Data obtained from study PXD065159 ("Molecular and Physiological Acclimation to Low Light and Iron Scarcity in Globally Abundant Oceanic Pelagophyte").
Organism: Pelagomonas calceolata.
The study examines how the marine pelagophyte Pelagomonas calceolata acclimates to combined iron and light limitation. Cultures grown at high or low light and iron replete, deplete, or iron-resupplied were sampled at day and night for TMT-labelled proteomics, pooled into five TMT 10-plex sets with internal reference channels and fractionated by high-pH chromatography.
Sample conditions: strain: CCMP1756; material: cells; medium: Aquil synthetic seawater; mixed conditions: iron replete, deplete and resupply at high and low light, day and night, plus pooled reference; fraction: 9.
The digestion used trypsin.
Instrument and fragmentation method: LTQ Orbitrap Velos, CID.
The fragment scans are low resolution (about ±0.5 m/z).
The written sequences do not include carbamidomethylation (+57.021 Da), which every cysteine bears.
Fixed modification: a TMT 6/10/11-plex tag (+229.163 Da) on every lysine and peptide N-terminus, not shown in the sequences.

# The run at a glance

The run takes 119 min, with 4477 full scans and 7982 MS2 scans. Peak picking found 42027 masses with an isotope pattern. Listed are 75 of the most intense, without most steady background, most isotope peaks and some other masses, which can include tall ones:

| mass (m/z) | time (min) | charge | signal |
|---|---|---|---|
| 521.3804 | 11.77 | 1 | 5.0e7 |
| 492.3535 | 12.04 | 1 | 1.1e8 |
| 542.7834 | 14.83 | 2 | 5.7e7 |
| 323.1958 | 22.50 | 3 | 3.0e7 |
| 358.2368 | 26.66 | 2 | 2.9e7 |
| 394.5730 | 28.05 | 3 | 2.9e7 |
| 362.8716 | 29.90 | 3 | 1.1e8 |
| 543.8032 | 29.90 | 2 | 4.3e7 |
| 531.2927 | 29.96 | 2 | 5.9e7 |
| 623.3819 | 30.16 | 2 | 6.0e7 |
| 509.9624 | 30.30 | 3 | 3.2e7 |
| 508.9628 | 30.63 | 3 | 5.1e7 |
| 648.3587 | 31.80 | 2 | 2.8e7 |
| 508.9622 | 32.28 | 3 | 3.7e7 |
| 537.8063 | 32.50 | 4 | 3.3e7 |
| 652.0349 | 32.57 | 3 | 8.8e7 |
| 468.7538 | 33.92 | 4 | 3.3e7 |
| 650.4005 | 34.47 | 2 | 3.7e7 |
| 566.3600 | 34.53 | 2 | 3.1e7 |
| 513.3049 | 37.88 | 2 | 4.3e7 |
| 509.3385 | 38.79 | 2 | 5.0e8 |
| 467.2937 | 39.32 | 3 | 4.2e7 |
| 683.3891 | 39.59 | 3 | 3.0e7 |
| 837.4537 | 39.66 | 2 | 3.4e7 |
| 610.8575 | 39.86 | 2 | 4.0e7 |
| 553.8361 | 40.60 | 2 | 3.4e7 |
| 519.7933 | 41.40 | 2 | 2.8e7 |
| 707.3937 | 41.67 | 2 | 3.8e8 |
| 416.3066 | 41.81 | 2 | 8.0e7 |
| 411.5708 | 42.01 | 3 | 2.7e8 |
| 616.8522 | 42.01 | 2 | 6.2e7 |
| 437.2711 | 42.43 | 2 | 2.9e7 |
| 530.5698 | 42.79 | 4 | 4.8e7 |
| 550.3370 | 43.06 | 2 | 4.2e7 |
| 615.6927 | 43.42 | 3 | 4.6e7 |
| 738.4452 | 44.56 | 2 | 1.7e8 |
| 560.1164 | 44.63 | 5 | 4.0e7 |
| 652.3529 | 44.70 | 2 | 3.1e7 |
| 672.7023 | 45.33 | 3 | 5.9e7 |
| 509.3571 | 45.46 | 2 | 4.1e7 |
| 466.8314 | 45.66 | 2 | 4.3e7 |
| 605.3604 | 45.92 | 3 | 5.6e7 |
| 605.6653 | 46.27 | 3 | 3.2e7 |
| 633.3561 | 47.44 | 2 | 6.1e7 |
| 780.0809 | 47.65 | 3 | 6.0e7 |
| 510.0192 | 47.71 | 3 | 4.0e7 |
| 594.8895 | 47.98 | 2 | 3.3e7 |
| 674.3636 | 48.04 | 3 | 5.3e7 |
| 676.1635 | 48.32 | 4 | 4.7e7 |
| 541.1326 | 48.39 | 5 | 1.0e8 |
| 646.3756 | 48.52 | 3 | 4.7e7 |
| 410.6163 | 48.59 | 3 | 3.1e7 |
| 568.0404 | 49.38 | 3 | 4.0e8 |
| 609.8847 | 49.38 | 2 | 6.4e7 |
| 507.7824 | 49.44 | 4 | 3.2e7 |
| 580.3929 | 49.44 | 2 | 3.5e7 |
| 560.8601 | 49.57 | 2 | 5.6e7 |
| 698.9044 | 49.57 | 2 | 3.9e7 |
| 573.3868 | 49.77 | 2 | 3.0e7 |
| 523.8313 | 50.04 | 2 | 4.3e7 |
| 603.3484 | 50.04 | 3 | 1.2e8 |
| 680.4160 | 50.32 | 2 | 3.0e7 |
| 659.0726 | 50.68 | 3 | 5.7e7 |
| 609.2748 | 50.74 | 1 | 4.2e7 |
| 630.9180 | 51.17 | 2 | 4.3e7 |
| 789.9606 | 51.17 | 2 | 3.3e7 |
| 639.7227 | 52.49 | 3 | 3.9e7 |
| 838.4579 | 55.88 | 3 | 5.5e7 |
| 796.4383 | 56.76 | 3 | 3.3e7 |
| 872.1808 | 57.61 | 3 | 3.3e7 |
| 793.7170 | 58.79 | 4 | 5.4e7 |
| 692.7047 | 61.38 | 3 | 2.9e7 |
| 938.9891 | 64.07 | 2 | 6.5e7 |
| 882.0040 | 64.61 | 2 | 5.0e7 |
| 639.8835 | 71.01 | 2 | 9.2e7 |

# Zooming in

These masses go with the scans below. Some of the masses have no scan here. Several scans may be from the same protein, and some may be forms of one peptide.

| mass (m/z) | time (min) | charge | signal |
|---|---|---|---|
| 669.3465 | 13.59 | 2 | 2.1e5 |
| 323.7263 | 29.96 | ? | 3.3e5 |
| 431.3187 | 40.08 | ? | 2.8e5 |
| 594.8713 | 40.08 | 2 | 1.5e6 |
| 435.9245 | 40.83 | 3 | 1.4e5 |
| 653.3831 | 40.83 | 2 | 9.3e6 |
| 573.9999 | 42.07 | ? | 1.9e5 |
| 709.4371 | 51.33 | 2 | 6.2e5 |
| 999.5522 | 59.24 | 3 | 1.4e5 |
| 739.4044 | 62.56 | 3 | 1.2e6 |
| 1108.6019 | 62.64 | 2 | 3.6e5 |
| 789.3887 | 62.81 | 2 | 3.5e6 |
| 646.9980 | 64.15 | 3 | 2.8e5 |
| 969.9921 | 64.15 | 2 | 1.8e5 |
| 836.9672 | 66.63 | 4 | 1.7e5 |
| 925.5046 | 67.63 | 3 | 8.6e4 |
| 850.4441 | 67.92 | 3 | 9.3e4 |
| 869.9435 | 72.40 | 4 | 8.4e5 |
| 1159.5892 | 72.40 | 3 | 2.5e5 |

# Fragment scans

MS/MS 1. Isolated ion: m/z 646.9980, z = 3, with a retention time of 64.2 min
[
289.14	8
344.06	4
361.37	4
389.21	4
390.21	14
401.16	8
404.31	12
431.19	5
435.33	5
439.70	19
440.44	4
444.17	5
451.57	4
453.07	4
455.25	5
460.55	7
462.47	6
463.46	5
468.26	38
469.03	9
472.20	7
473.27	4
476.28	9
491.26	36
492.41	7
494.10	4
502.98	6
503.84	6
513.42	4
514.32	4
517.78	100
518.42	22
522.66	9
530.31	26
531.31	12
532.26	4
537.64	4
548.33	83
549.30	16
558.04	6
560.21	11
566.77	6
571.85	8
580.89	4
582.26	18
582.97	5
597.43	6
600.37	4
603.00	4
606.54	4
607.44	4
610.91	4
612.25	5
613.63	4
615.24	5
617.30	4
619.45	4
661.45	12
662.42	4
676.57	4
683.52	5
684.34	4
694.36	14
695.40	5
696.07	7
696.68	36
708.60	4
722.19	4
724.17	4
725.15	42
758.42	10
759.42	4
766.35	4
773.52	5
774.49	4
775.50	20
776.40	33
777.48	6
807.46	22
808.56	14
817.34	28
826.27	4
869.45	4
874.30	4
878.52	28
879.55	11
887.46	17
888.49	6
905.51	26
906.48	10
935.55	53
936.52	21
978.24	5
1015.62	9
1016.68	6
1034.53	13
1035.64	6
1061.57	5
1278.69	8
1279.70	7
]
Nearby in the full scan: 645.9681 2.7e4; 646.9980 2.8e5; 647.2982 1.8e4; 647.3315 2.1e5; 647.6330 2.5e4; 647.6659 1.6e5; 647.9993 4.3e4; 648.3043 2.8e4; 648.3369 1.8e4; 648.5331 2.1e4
Assignments:
m/z 289.14: y2
m/z 390.21: y3
m/z 404.31: b5²⁺
m/z 468.26: b7²⁺
m/z 491.26: y4
m/z 492.41: y4 M+1
m/z 502.98: y9²⁺
m/z 517.78: b8²⁺
m/z 530.31: y5-H2O
m/z 548.33: y5
m/z 549.30: y5 M+1
m/z 566.77: y11²⁺
m/z 582.26: b9²⁺
m/z 661.45: y6
m/z 662.42: y6 M+1
m/z 694.36: b4
m/z 695.40: b4 M+1
m/z 696.68: b11²⁺
m/z 725.15: b12²⁺
m/z 758.42: y7-H2O
m/z 775.50: b13²⁺
m/z 776.40: y7
m/z 777.48: y7 M+1
m/z 807.46: b5
m/z 808.56: b5 M+1
m/z 878.52: b6
m/z 879.55: b6 M+1
m/z 887.46: y8-H2O
m/z 888.49: y8-H2O M+1
m/z 905.51: y8
m/z 906.48: y8 M+1
m/z 935.55: b7
m/z 936.52: b7 M+1
m/z 1034.53: b8
m/z 1035.64: b8 M+1
m/z 1061.57: y10
m/z 1278.69: b10
m/z 1279.70: b10 M+1
Possible sequences:
1. FAMDIAGVEDLGTTNR [99%]

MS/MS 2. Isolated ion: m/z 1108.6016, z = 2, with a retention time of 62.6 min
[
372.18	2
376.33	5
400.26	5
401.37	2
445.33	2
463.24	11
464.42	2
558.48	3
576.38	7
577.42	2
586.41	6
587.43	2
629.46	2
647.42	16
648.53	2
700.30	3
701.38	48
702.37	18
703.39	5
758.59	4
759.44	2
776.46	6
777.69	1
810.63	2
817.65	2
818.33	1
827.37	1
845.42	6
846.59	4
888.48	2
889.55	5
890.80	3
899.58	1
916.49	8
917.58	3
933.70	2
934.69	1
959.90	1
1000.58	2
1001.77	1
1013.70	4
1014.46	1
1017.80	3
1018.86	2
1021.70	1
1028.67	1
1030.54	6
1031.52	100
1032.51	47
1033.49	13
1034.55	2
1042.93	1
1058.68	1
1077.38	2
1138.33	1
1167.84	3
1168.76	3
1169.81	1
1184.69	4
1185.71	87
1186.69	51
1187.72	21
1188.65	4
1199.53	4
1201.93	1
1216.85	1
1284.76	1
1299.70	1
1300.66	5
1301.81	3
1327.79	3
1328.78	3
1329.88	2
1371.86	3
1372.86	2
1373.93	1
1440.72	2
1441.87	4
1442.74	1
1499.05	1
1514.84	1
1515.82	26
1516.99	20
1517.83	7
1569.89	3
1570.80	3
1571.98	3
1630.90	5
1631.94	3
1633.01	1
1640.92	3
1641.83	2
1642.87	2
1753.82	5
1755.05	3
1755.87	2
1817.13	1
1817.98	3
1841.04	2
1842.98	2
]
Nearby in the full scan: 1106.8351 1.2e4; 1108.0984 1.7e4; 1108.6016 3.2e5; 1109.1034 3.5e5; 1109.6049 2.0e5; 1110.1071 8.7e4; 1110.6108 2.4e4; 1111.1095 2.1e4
Assignments:
m/z 372.18: a2
m/z 376.33: y1
m/z 400.26: b2
m/z 401.37: b2 M+1
m/z 463.24: y2
m/z 464.42: y2 M+1
m/z 576.38: y3
m/z 577.42: y3 M+1
m/z 586.41: b3
m/z 587.43: b3 M+1
m/z 629.46: y4-H2O
m/z 647.42: y4
m/z 648.53: y4 M+1
m/z 701.38: b4
m/z 702.37: b4 M+1
m/z 776.46: y5
m/z 845.42: b6
m/z 846.59: b6 M+1
m/z 889.55: y6
m/z 916.49: b7
m/z 917.58: b7 M+1
m/z 1031.52: b8
m/z 1032.51: b8 M+1
m/z 1168.76: y9-NH3
m/z 1169.81: y9-NH3 M+1
m/z 1185.71: y9
m/z 1186.69: y9 M+1
m/z 1199.53: b10
m/z 1300.66: y10
m/z 1301.81: y10 M+1
m/z 1327.79: b11
m/z 1328.78: b11 M+1
m/z 1371.86: y11
m/z 1372.86: y11 M+1
m/z 1440.72: b12
m/z 1515.82: y13
m/z 1516.99: y13 M+1
m/z 1569.89: b13
m/z 1570.80: b13 M+1
m/z 1630.90: y14
m/z 1631.94: y14 M+1
m/z 1640.92: b14
m/z 1641.83: b14 M+1
m/z 1753.82: b15
m/z 1841.04: b16
Possible sequences:
1. GLWDGSADPAQLEALSK [99%]

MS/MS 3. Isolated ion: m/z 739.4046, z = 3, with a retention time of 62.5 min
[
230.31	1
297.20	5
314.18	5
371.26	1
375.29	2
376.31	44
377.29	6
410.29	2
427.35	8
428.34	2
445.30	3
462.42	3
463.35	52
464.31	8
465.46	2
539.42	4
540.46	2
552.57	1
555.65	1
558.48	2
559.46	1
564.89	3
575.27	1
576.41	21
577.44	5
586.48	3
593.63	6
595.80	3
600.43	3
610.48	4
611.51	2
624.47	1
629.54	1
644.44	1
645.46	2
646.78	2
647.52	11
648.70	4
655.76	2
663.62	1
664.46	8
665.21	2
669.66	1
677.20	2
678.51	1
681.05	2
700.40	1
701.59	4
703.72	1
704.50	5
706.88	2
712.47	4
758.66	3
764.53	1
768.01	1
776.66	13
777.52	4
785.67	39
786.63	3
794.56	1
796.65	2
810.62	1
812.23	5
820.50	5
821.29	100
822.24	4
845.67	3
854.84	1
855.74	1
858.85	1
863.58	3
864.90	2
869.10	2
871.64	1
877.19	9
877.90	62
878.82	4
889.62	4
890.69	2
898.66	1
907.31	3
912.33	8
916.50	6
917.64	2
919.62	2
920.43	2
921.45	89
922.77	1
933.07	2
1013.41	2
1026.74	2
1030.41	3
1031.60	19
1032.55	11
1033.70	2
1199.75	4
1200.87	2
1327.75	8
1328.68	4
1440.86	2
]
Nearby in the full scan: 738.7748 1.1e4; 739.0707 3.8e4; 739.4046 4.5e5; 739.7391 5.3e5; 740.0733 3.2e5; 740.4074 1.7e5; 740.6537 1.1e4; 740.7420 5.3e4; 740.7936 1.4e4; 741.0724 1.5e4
Same neutral mass as scan 2, in a different charge state and at about the same time. Recurring here: that scan's b8, b10, b11, y1, y2, y3, y4 and y6.
Assignments:
m/z 376.31: y1
m/z 377.29: y1 M+1
m/z 463.35: y2
m/z 464.31: y2 M+1
m/z 564.89: b9²⁺
m/z 576.41: y3
m/z 577.44: y3 M+1
m/z 586.48: b3
m/z 593.63: y9²⁺
m/z 600.43: b10²⁺
m/z 647.52: y4
m/z 648.70: y4 M+1
m/z 664.46: b11²⁺
m/z 776.66: y5 or b13-H2O²⁺
m/z 785.67: b13²⁺
m/z 821.29: b14²⁺
m/z 877.90: b15²⁺
m/z 889.62: y6
m/z 890.69: y6 M+1
m/z 912.33: b16-H2O²⁺
m/z 916.50: b7
m/z 917.64: b7 M+1
m/z 921.45: b16²⁺
m/z 1031.60: b8
m/z 1032.55: b8 M+1
m/z 1199.75: b10
m/z 1200.87: b10 M+1
m/z 1327.75: b11
m/z 1328.68: b11 M+1
Possible sequences:
1. GLWDGSADPAQLEALSK [99%]

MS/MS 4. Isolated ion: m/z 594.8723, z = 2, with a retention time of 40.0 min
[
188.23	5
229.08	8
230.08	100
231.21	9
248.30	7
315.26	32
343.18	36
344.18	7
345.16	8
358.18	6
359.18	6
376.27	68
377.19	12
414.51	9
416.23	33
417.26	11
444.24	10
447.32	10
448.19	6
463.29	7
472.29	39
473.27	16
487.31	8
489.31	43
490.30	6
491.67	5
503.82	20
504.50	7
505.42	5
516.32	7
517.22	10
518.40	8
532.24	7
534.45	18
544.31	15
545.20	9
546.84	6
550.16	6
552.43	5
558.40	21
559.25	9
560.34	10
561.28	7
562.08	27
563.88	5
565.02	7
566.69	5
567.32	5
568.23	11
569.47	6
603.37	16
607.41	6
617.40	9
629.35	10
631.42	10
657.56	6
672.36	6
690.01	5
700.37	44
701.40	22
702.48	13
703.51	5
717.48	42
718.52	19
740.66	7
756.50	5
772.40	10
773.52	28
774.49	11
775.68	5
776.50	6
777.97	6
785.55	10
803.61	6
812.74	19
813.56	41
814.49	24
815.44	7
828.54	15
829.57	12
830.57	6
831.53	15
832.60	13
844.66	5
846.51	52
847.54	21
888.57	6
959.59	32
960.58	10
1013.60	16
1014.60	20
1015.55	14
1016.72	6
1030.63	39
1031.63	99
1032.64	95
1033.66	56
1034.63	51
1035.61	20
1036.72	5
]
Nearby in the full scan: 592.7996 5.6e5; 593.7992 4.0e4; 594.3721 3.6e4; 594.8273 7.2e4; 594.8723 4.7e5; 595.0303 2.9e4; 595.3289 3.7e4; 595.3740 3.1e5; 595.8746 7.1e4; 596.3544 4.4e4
Assignments:
m/z 358.18: y1-H2O
m/z 376.27: y1
m/z 377.19: y1 M+1
m/z 416.23: b2
m/z 417.26: b2 M+1
m/z 472.29: y2-NH3
m/z 473.27: y2-NH3 M+1
m/z 487.31: b3
m/z 489.31: y2
m/z 490.30: y2 M+1
m/z 558.40: b4
m/z 559.25: b4 M+1
m/z 560.34: y3
m/z 629.35: b5
m/z 631.42: y4
m/z 672.36: a6
m/z 700.37: b6
m/z 701.40: b6 M+1
m/z 702.48: y5
m/z 703.51: y5 M+1
m/z 756.50: y6-NH3
m/z 773.52: y6
m/z 774.49: y6 M+1
m/z 813.56: b7
m/z 814.49: b7 M+1
m/z 888.57: y7
Possible sequences:
1. ADAAAALK [90%]

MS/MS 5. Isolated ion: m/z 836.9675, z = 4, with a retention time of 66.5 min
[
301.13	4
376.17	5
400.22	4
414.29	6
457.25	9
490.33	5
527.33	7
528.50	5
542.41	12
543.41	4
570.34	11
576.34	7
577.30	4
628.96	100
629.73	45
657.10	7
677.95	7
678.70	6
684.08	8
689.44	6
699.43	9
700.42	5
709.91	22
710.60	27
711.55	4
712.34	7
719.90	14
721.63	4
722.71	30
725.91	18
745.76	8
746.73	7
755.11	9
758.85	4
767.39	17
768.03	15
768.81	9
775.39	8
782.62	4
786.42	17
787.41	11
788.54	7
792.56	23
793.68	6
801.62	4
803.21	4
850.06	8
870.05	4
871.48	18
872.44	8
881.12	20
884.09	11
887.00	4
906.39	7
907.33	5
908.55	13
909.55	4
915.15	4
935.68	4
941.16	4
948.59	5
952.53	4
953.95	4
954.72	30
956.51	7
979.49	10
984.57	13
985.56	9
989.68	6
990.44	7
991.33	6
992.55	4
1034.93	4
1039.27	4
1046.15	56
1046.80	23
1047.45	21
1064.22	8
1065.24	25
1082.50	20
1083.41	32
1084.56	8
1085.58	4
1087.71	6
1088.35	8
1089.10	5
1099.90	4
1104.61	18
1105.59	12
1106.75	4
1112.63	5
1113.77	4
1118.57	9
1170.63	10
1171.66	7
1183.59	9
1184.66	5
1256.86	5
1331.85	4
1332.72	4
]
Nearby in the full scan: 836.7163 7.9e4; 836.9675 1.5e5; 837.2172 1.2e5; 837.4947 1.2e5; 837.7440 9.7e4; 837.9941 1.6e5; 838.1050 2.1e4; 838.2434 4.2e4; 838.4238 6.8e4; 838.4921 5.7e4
Assignments:
m/z 376.17: y1
m/z 490.33: y2
m/z 542.41: b8²⁺
m/z 709.91: y8²⁺
m/z 767.39: y9²⁺
m/z 786.42: b5
m/z 989.68: y13²⁺
m/z 1039.27: y14²⁺
m/z 1083.41: b8
m/z 1084.56: b8 M+1
m/z 1087.71: y15²⁺
m/z 1170.63: b9
m/z 1171.66: b9 M+1
Possible sequences:
1. QAVEEPAESPVAFLIDPVKEM(ox)VNK isolated at M+1 [98%]

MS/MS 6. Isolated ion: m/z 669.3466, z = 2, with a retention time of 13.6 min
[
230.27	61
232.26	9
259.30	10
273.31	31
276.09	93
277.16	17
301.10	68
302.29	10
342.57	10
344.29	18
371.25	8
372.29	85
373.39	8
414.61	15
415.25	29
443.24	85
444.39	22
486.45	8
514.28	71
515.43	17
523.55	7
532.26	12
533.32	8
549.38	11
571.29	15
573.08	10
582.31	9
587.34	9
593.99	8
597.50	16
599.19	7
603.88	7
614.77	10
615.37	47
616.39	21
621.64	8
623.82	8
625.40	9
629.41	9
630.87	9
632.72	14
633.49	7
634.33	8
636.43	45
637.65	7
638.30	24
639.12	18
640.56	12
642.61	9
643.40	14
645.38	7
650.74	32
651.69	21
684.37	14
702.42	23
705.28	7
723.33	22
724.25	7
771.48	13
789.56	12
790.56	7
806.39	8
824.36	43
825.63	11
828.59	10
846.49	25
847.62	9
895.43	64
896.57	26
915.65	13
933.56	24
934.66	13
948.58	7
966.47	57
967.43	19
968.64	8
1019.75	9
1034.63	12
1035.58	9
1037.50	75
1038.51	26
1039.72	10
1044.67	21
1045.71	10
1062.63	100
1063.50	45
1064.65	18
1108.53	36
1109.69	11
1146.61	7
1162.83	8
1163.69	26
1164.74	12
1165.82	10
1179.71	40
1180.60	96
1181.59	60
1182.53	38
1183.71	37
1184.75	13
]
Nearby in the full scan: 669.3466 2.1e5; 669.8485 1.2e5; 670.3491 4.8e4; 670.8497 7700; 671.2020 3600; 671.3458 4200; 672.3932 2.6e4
Assignments:
m/z 273.31: a1
m/z 276.09: y2
m/z 301.10: b1
m/z 344.29: a2
m/z 372.29: b2
m/z 373.39: b2 M+1
m/z 415.25: a3
m/z 443.24: b3
m/z 444.39: b3 M+1
m/z 514.28: b4
m/z 515.43: b4 M+1
m/z 532.26: y5-NH3
m/z 549.38: y5
m/z 587.34: a5
m/z 597.50: b5-H2O
m/z 615.37: b5
m/z 616.39: b5 M+1
m/z 636.43: y6
m/z 684.37: b6-H2O
m/z 702.42: b6
m/z 705.28: y7-H2O
m/z 723.33: y7
m/z 724.25: y7 M+1
m/z 771.48: b7-H2O
m/z 789.56: b7
m/z 790.56: b7 M+1
m/z 806.39: y8-H2O
m/z 824.36: y8
m/z 846.49: b8
m/z 847.62: b8 M+1
m/z 895.43: y9
m/z 896.57: y9 M+1
m/z 933.56: b9
m/z 934.66: b9 M+1
m/z 948.58: y10-H2O
m/z 966.47: y10
m/z 967.43: y10 M+1
m/z 1037.50: y11
m/z 1038.51: y11 M+1
m/z 1062.63: b10
m/z 1063.50: b10 M+1
m/z 1163.69: b11
m/z 1164.74: b11 M+1
Possible sequences:
1. AAAATSSGSETR [99%]

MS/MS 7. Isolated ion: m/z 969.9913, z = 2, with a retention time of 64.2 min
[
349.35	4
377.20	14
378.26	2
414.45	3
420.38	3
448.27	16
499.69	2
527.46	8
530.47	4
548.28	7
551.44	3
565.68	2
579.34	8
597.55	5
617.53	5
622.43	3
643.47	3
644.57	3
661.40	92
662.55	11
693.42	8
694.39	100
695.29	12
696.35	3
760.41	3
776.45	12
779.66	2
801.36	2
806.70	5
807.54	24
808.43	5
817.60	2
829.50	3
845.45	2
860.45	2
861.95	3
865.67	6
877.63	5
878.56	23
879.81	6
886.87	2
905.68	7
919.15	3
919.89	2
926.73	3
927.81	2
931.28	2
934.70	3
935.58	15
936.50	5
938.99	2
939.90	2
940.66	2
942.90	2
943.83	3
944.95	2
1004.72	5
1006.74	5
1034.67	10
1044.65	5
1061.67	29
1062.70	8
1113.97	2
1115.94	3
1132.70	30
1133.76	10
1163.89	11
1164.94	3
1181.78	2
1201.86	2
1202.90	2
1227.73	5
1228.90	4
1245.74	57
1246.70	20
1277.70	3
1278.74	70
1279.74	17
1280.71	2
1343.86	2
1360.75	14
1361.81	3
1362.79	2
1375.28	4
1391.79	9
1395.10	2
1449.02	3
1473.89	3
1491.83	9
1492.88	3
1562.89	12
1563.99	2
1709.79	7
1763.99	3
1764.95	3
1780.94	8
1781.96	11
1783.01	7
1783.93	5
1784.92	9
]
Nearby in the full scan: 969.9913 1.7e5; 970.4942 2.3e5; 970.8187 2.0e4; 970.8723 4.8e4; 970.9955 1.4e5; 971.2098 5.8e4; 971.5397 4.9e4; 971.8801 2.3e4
The same neutral mass as scan 1, in a different charge state and at about the same time. Shared peaks include that scan's b6, b7, b8, b10, y5, y6, y7 and y10.
Assignments:
m/z 349.35: a1
m/z 377.20: b1
m/z 378.26: b1 M+1
m/z 420.38: a2
m/z 448.27: b2
m/z 548.28: y5
m/z 551.44: a3
m/z 579.34: b3
m/z 643.47: y6-H2O
m/z 661.40: y6
m/z 662.55: y6 M+1
m/z 694.39: b4
m/z 695.29: b4 M+1
m/z 776.45: y7
m/z 807.54: b5
m/z 808.43: b5 M+1
m/z 860.45: b6-H2O
m/z 878.56: b6
m/z 935.58: b7
m/z 936.50: b7 M+1
m/z 1004.72: y9
m/z 1034.67: b8
m/z 1044.65: y10-NH3
m/z 1061.67: y10
m/z 1062.70: y10 M+1
m/z 1132.70: y11
m/z 1133.76: y11 M+1
m/z 1163.89: b9
m/z 1164.94: b9 M+1
m/z 1227.73: y12-H2O
m/z 1228.90: y12-H2O M+1
m/z 1245.74: y12
m/z 1246.70: y12 M+1
m/z 1278.74: b10
m/z 1279.74: b10 M+1
m/z 1360.75: y13
m/z 1361.81: y13 M+1
m/z 1391.79: b11
m/z 1473.89: y14-H2O
m/z 1491.83: y14
m/z 1492.88: y14 M+1
m/z 1562.89: y15
m/z 1563.99: y15 M+1
m/z 1764.95: b15
Possible sequences:
1. FAMDIAGVEDLGTTNR [99%]

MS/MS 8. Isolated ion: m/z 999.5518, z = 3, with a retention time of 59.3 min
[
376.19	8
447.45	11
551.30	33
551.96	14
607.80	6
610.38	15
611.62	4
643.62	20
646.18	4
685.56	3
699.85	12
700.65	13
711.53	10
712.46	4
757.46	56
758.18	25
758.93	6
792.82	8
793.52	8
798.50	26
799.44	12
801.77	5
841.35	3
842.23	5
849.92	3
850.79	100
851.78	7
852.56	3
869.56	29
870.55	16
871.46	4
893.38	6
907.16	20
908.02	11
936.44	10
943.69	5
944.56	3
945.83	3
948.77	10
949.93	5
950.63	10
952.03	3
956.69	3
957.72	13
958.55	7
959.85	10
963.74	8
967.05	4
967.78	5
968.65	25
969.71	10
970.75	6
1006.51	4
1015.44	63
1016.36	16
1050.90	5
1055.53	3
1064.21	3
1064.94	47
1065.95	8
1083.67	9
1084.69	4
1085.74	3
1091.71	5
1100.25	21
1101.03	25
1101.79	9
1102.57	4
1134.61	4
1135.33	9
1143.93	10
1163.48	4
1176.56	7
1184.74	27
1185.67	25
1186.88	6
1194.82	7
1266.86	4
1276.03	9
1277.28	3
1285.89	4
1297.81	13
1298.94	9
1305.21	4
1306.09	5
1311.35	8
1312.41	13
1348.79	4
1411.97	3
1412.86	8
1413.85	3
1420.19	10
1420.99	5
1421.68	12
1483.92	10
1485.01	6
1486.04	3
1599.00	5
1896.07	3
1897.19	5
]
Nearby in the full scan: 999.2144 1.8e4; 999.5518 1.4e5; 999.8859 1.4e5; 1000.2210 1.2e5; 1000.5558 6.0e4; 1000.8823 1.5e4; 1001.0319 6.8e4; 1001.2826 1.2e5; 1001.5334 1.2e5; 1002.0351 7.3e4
Assignments:
m/z 376.19: y1
m/z 447.45: y2
m/z 551.30: b7²⁺
m/z 610.38: y3
m/z 643.62: b9²⁺
m/z 699.85: b10²⁺
m/z 711.53: y4
m/z 712.46: y4 M+1
m/z 757.46: b11²⁺
m/z 792.82: b12²⁺
m/z 798.50: y5
m/z 799.44: y5 M+1
m/z 850.79: b13²⁺
m/z 869.56: y6
m/z 870.55: y6 M+1
m/z 907.16: b14²⁺
m/z 948.77: y16²⁺ or b15-H2O²⁺
m/z 950.63: y7-H2O
m/z 957.72: b15²⁺
m/z 968.65: y7
m/z 969.71: y7 M+1
m/z 1015.44: b16²⁺
m/z 1064.94: b17²⁺
m/z 1083.67: y8
m/z 1100.25: b18²⁺
m/z 1143.93: b19²⁺
m/z 1184.74: y9
m/z 1185.67: y9 M+1
m/z 1266.86: b21-H2O²⁺
m/z 1276.03: b21²⁺
m/z 1285.89: b9
m/z 1297.81: y10
m/z 1298.94: y10 M+1
m/z 1305.21: y21²⁺
m/z 1311.35: b22²⁺
m/z 1348.79: y22²⁺
m/z 1412.86: y11
m/z 1413.85: y11 M+1
m/z 1483.92: y12
m/z 1485.01: y12 M+1
m/z 1599.00: y13
Possible sequences:
1. ASPSKGDIALDADITDVASTYAK [99%]

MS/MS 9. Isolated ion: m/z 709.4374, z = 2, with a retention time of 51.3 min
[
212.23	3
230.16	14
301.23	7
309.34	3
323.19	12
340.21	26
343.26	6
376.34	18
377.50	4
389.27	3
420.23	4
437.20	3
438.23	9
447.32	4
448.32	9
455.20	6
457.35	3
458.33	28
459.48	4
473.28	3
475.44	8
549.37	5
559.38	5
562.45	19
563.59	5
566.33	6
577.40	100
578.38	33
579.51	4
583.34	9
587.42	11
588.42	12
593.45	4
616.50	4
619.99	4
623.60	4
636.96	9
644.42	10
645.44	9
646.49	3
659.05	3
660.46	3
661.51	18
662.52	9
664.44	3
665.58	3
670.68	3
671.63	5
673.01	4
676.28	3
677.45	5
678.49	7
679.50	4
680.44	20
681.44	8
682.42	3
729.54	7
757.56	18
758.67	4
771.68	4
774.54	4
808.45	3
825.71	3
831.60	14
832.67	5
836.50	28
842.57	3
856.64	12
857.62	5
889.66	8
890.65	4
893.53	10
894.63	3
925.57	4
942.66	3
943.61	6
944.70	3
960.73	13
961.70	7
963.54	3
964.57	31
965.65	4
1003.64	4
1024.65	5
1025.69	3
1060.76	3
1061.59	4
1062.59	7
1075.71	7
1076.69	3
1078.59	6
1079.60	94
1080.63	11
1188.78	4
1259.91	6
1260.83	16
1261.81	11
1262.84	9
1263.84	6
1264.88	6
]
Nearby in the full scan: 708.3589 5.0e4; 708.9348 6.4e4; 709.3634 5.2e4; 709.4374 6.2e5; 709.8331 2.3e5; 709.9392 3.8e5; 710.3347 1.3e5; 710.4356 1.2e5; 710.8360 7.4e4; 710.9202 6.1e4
Assignments:
m/z 343.26: b1
m/z 376.34: y1
m/z 377.50: y1 M+1
m/z 458.33: b2
m/z 459.48: b2 M+1
m/z 475.44: y2
m/z 559.38: a3
m/z 562.45: y3
m/z 563.59: y3 M+1
m/z 587.42: b3
m/z 644.42: b4
m/z 661.51: y4
m/z 662.52: y4 M+1
m/z 729.54: a5
m/z 757.56: b5 or y5-NH3
m/z 774.54: y5
m/z 831.60: y6
m/z 832.67: y6 M+1
m/z 856.64: b6
m/z 857.62: b6 M+1
m/z 925.57: b7-H2O
m/z 942.66: y7-H2O
m/z 960.73: y7
m/z 961.70: y7 M+1
m/z 1024.65: b8-H2O
m/z 1025.69: b8-H2O M+1
m/z 1075.71: y8
m/z 1076.69: y8 M+1
Possible sequences:
1. LDEGIVSVK [99%]

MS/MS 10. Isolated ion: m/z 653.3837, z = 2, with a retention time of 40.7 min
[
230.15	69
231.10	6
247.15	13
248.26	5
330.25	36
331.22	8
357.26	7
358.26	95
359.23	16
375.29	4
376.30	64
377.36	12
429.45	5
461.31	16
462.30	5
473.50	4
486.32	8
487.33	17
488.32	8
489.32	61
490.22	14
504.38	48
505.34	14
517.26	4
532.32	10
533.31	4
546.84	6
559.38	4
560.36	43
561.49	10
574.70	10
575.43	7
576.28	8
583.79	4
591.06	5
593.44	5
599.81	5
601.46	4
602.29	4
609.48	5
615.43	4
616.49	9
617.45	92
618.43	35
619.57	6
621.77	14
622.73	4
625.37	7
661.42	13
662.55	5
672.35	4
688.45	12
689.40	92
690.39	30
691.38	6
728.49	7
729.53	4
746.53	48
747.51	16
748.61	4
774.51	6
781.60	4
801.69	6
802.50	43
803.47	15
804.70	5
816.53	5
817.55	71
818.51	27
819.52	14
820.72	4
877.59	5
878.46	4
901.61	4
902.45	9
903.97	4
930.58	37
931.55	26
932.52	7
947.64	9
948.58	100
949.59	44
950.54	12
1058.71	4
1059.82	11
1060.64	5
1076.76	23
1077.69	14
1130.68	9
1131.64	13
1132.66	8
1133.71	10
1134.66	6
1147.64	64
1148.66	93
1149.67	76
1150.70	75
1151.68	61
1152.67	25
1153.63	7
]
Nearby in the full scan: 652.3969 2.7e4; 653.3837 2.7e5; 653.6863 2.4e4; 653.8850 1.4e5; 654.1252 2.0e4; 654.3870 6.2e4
Assignments:
m/z 330.25: a1
m/z 358.26: b1
m/z 359.23: b1 M+1
m/z 376.30: y1
m/z 377.36: y1 M+1
m/z 461.31: a2
m/z 486.32: y2-H2O
m/z 487.33: y2-NH3
m/z 489.32: b2
m/z 490.22: b2 M+1
m/z 504.38: y2
m/z 505.34: y2 M+1
m/z 532.32: a3
m/z 560.36: b3
m/z 561.49: b3 M+1
m/z 617.45: y3
m/z 618.43: y3 M+1
m/z 661.42: a4
m/z 672.35: b4-NH3
m/z 689.40: b4
m/z 690.39: b4 M+1
m/z 728.49: y4-H2O
m/z 746.53: y4
m/z 747.51: y4 M+1
m/z 774.51: a5
m/z 802.50: b5
m/z 803.47: b5 M+1
m/z 817.55: y5
m/z 818.51: y5 M+1
m/z 930.58: b6
m/z 948.58: y6
m/z 949.59: y6 M+1
Possible sequences:
1. QMAELQK [99%]

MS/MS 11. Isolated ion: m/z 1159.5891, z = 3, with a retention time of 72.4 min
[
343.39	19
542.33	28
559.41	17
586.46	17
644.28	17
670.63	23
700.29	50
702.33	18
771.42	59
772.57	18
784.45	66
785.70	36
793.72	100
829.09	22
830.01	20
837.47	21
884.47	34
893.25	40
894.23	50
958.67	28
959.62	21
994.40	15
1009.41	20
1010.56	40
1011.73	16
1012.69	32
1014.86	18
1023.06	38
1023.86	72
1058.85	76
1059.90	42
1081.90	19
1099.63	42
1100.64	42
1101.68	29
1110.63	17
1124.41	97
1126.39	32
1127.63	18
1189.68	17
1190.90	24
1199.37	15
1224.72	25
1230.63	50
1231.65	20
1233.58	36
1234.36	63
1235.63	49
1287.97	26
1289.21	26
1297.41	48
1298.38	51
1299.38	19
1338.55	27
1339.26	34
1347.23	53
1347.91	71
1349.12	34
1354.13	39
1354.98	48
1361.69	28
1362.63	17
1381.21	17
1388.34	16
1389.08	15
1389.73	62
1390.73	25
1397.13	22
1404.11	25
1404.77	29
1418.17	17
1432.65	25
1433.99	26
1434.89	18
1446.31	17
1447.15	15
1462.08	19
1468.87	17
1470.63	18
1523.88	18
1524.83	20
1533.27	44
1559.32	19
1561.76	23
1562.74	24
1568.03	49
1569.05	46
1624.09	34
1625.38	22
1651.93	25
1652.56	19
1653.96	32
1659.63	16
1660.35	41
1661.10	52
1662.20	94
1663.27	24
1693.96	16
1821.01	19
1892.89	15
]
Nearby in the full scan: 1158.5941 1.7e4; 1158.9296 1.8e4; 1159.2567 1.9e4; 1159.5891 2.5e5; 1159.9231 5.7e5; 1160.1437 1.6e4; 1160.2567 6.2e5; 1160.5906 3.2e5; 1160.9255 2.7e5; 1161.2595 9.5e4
Assignments:
m/z 343.39: b1
m/z 542.33: b3
m/z 586.46: y5
m/z 700.29: y7
m/z 771.42: y8
m/z 772.57: y8 M+1
m/z 784.45: b5
m/z 793.72: b10²⁺
m/z 829.09: b11²⁺
m/z 884.47: y9
m/z 893.25: b12²⁺
m/z 958.67: b13²⁺
m/z 1010.56: b7
m/z 1011.73: b7 M+1
m/z 1012.69: y10
m/z 1023.06: b14²⁺
m/z 1058.85: b15²⁺
m/z 1099.63: y11
m/z 1124.41: b16²⁺
m/z 1189.68: b17²⁺ or y20-H2O²⁺
m/z 1230.63: y12
m/z 1231.65: y12 M+1
m/z 1234.36: y21²⁺
m/z 1297.41: b19²⁺
m/z 1347.23: y23²⁺
m/z 1354.13: b20²⁺
m/z 1361.69: y13
m/z 1362.63: y13 M+1
m/z 1404.11: y24²⁺
m/z 1418.17: b22²⁺
m/z 1432.65: y14
m/z 1446.31: b23²⁺
m/z 1561.76: y15
m/z 1562.74: y15 M+1
m/z 1568.03: y27²⁺
m/z 1651.93: b27²⁺
Possible sequences:
1. LAQQNPEAFKAQMEAMMSQLAGGPEQGR [99%]

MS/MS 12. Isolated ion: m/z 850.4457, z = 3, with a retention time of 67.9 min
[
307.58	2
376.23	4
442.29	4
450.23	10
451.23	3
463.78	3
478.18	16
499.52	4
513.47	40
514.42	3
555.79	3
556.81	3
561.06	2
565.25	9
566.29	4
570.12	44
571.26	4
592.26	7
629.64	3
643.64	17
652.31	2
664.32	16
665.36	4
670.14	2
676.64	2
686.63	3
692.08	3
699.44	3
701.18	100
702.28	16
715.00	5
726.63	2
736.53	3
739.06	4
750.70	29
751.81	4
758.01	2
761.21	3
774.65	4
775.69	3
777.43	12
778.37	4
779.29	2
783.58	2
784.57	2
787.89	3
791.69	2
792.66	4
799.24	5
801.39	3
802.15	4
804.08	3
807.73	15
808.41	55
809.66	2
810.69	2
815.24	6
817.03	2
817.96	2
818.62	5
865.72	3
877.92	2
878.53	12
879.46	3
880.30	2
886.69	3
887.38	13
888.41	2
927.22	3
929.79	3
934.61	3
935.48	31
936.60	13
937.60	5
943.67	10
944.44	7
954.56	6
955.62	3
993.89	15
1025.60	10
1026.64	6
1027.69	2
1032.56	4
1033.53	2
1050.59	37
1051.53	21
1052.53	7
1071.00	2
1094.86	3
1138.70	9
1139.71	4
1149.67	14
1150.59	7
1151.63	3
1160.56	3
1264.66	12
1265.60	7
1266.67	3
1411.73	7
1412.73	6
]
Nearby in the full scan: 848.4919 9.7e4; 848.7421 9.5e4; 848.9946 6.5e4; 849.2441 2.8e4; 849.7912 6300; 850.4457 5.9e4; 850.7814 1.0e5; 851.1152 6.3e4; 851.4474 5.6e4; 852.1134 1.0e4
Assignments:
m/z 450.23: y4
m/z 451.23: y4 M+1
m/z 478.18: b7²⁺
m/z 513.47: b8²⁺
m/z 565.25: y5
m/z 570.12: b9²⁺
m/z 643.64: b10²⁺
m/z 664.32: y6
m/z 665.36: y6 M+1
m/z 701.18: b11²⁺
m/z 750.70: b12²⁺
m/z 777.43: y7
m/z 778.37: y7 M+1
m/z 808.41: b13²⁺
m/z 878.53: y8
m/z 879.46: y8 M+1
m/z 887.38: b15²⁺
m/z 935.48: y9
m/z 943.67: b16²⁺
m/z 954.56: b7
m/z 955.62: b7 M+1
m/z 1025.60: b8
m/z 1026.64: b8 M+1
m/z 1050.59: y10 or b18²⁺
m/z 1138.70: b9
m/z 1139.71: b9 M+1
m/z 1149.67: y11
m/z 1264.66: y12
m/z 1265.60: y12 M+1
m/z 1411.73: y13
m/z 1412.73: y13 M+1
Possible sequences:
1. RVETPAAALFDVDGTLVDSMGR [99%]

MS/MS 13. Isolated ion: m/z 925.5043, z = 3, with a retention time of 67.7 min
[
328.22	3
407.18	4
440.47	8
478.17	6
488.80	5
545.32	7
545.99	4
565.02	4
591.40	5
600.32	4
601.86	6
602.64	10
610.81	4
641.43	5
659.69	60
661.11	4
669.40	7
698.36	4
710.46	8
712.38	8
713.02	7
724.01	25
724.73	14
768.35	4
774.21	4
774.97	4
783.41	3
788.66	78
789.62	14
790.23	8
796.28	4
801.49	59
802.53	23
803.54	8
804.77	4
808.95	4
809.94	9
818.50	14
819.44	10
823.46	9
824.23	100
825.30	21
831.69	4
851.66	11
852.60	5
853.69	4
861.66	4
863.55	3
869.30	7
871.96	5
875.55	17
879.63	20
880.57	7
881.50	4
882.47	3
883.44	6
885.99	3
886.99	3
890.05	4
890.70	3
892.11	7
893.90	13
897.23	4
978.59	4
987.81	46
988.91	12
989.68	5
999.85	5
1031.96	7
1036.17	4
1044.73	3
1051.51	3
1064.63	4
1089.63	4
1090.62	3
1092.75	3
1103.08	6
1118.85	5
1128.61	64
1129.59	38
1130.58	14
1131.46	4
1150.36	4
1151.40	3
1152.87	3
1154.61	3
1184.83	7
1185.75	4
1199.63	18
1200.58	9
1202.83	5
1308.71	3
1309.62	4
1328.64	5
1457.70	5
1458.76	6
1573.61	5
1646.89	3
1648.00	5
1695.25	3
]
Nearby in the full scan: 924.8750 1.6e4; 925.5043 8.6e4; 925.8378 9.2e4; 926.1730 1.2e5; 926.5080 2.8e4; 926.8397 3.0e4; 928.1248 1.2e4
Assignments:
m/z 407.18: y3
m/z 440.47: b6²⁺
m/z 478.17: y4
m/z 591.40: y5
m/z 600.32: y11²⁺
m/z 659.69: b10²⁺
m/z 669.40: b4
m/z 724.01: b11²⁺
m/z 788.66: b12²⁺
m/z 801.49: y7
m/z 802.53: y7 M+1
m/z 824.23: b13²⁺
m/z 851.66: a6
m/z 861.66: b6-H2O
m/z 879.63: b6
m/z 880.57: b6 M+1
m/z 987.81: b16²⁺
m/z 1036.17: b17²⁺
m/z 1089.63: b8
m/z 1092.75: b18²⁺
m/z 1103.08: y20²⁺
m/z 1128.61: y10
m/z 1129.59: y10 M+1
m/z 1199.63: y11
m/z 1200.58: y11 M+1
m/z 1202.83: b9
m/z 1328.64: y12
m/z 1457.70: y13
m/z 1646.89: b13
Possible sequences:
1. RPSVPIPILDEEAPDDPILAMTR [99%]

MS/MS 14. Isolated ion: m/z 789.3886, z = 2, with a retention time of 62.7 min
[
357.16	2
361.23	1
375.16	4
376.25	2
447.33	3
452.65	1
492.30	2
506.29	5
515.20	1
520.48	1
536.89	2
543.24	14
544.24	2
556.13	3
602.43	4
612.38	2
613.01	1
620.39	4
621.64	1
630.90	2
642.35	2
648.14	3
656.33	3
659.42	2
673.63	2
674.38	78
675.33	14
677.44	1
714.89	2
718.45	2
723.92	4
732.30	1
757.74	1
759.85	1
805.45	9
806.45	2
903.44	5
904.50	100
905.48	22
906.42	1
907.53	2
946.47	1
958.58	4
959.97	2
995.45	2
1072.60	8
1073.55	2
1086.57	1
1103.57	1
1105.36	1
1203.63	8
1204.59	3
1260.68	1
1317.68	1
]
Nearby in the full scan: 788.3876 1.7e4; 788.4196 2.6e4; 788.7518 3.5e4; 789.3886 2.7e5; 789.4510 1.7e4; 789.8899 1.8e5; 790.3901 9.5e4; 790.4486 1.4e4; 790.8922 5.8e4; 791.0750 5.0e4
Assignments:
m/z 375.16: y4
m/z 506.29: y5
m/z 602.43: b4-H2O
m/z 620.39: b4
m/z 656.33: y7-H2O
m/z 674.38: y7
m/z 675.33: y7 M+1
m/z 805.45: b6
m/z 806.45: b6 M+1
m/z 904.50: b7
m/z 905.48: b7 M+1
m/z 958.58: y10
m/z 1072.60: b9
m/z 1073.55: b9 M+1
m/z 1203.63: b10
m/z 1204.59: b10 M+1
m/z 1260.68: b11
m/z 1317.68: b12
Possible sequences:
1. MMGAGQVPAMGGEL [99%]

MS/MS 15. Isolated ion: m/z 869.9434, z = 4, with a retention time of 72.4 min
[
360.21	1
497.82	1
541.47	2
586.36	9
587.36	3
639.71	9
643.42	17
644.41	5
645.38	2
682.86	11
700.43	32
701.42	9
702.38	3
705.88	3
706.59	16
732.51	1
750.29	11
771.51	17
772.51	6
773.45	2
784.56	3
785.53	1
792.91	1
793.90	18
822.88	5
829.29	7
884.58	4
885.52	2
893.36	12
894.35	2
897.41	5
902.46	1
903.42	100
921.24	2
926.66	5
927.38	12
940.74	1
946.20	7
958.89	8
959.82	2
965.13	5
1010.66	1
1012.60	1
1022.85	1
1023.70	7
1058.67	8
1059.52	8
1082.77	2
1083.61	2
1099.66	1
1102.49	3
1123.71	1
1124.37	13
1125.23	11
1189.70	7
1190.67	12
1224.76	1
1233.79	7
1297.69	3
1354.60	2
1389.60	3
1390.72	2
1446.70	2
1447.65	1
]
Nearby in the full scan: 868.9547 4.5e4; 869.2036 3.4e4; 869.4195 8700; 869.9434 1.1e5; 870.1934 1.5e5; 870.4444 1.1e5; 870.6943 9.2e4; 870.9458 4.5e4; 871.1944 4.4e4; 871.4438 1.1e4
Same neutral mass as scan 11, at another charge and at about the same time. Recurring here: that scan's b12²⁺, b13²⁺, b15²⁺, b16²⁺, y5, y7, y8 and y9.
Assignments:
m/z 586.36: y5
m/z 587.36: y5 M+1
m/z 643.42: y6
m/z 644.41: y6 M+1
m/z 700.43: y7
m/z 701.42: y7 M+1
m/z 771.51: y8
m/z 772.51: y8 M+1
m/z 784.56: b5
m/z 785.53: b5 M+1
m/z 829.29: b11²⁺
m/z 884.58: y9
m/z 885.52: y9 M+1
m/z 893.36: b12²⁺
m/z 958.89: b13²⁺
m/z 1058.67: b15²⁺
m/z 1124.37: b16²⁺
m/z 1389.60: b21²⁺
Possible sequences:
1. LAQQNPEAFKAQMEAMMSQLAGGPEQGR [99%]

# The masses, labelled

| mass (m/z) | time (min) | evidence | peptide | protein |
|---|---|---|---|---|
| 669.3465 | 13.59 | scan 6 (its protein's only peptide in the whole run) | AAAATSSGSETR | PH domain-containing protein (A0A7S4A3F9) (rests on one peptide) |
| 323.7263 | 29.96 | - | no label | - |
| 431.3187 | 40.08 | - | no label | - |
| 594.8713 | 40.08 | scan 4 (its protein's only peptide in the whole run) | ADAAAALK | MYND-type domain-containing protein (A0A8J2SG20) (rests on one peptide) |
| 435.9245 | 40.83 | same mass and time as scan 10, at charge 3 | QMAELQK | STI1 domain-containing protein (A0A8J2SHT3) |
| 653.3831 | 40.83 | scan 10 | QMAELQK | STI1 domain-containing protein (A0A8J2SHT3) |
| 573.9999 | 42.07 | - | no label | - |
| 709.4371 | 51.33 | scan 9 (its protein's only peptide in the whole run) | LDEGIVSVK | Uncharacterized protein (A0A8J2SFI4) (rests on one peptide) |
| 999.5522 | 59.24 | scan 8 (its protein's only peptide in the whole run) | ASPSKGDIALDADITDVASTYAK | Indole-3-glycerol phosphate synthase (A0A7S4A497) (rests on one peptide) |
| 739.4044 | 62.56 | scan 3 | GLWDGSADPAQLEALSK | STI1 domain-containing protein (A0A8J2SHT3) |
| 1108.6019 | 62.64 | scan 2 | GLWDGSADPAQLEALSK | STI1 domain-containing protein (A0A8J2SHT3) |
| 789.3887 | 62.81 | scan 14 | MMGAGQVPAMGGEL | STI1 domain-containing protein (A0A8J2SHT3) |
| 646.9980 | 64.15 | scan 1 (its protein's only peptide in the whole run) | FAMDIAGVEDLGTTNR | nad11 (rests on one peptide) |
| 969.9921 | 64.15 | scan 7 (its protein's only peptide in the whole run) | FAMDIAGVEDLGTTNR | nad11 (rests on one peptide) |
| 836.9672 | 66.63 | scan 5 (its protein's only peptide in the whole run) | QAVEEPAESPVAFLIDPVKEM(ox)VNK isolated at M+1 | Uncharacterized protein (A0A7S4A0Z6) (rests on one peptide) |
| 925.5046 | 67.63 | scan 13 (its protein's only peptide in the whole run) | RPSVPIPILDEEAPDDPILAMTR | PDZ domain-containing protein (A0A8J2SH90) (rests on one peptide) |
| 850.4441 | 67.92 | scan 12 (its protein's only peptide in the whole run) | RVETPAAALFDVDGTLVDSMGR | Uncharacterized protein (A0A8J2WV67) (rests on one peptide) |
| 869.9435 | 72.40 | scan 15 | LAQQNPEAFKAQMEAMMSQLAGGPEQGR | STI1 domain-containing protein (A0A8J2SHT3) |
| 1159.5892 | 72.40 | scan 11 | LAQQNPEAFKAQMEAMMSQLAGGPEQGR | STI1 domain-containing protein (A0A8J2SHT3) |

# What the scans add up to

- Scans 2, 3, 10, 11, 14 and 15: 4 peptides of STI1 domain-containing protein (PECAL_3P21020, A0A8J2SHT3). These scans cover residues 159-186, 194-210 and 226-246 of its 246 residues.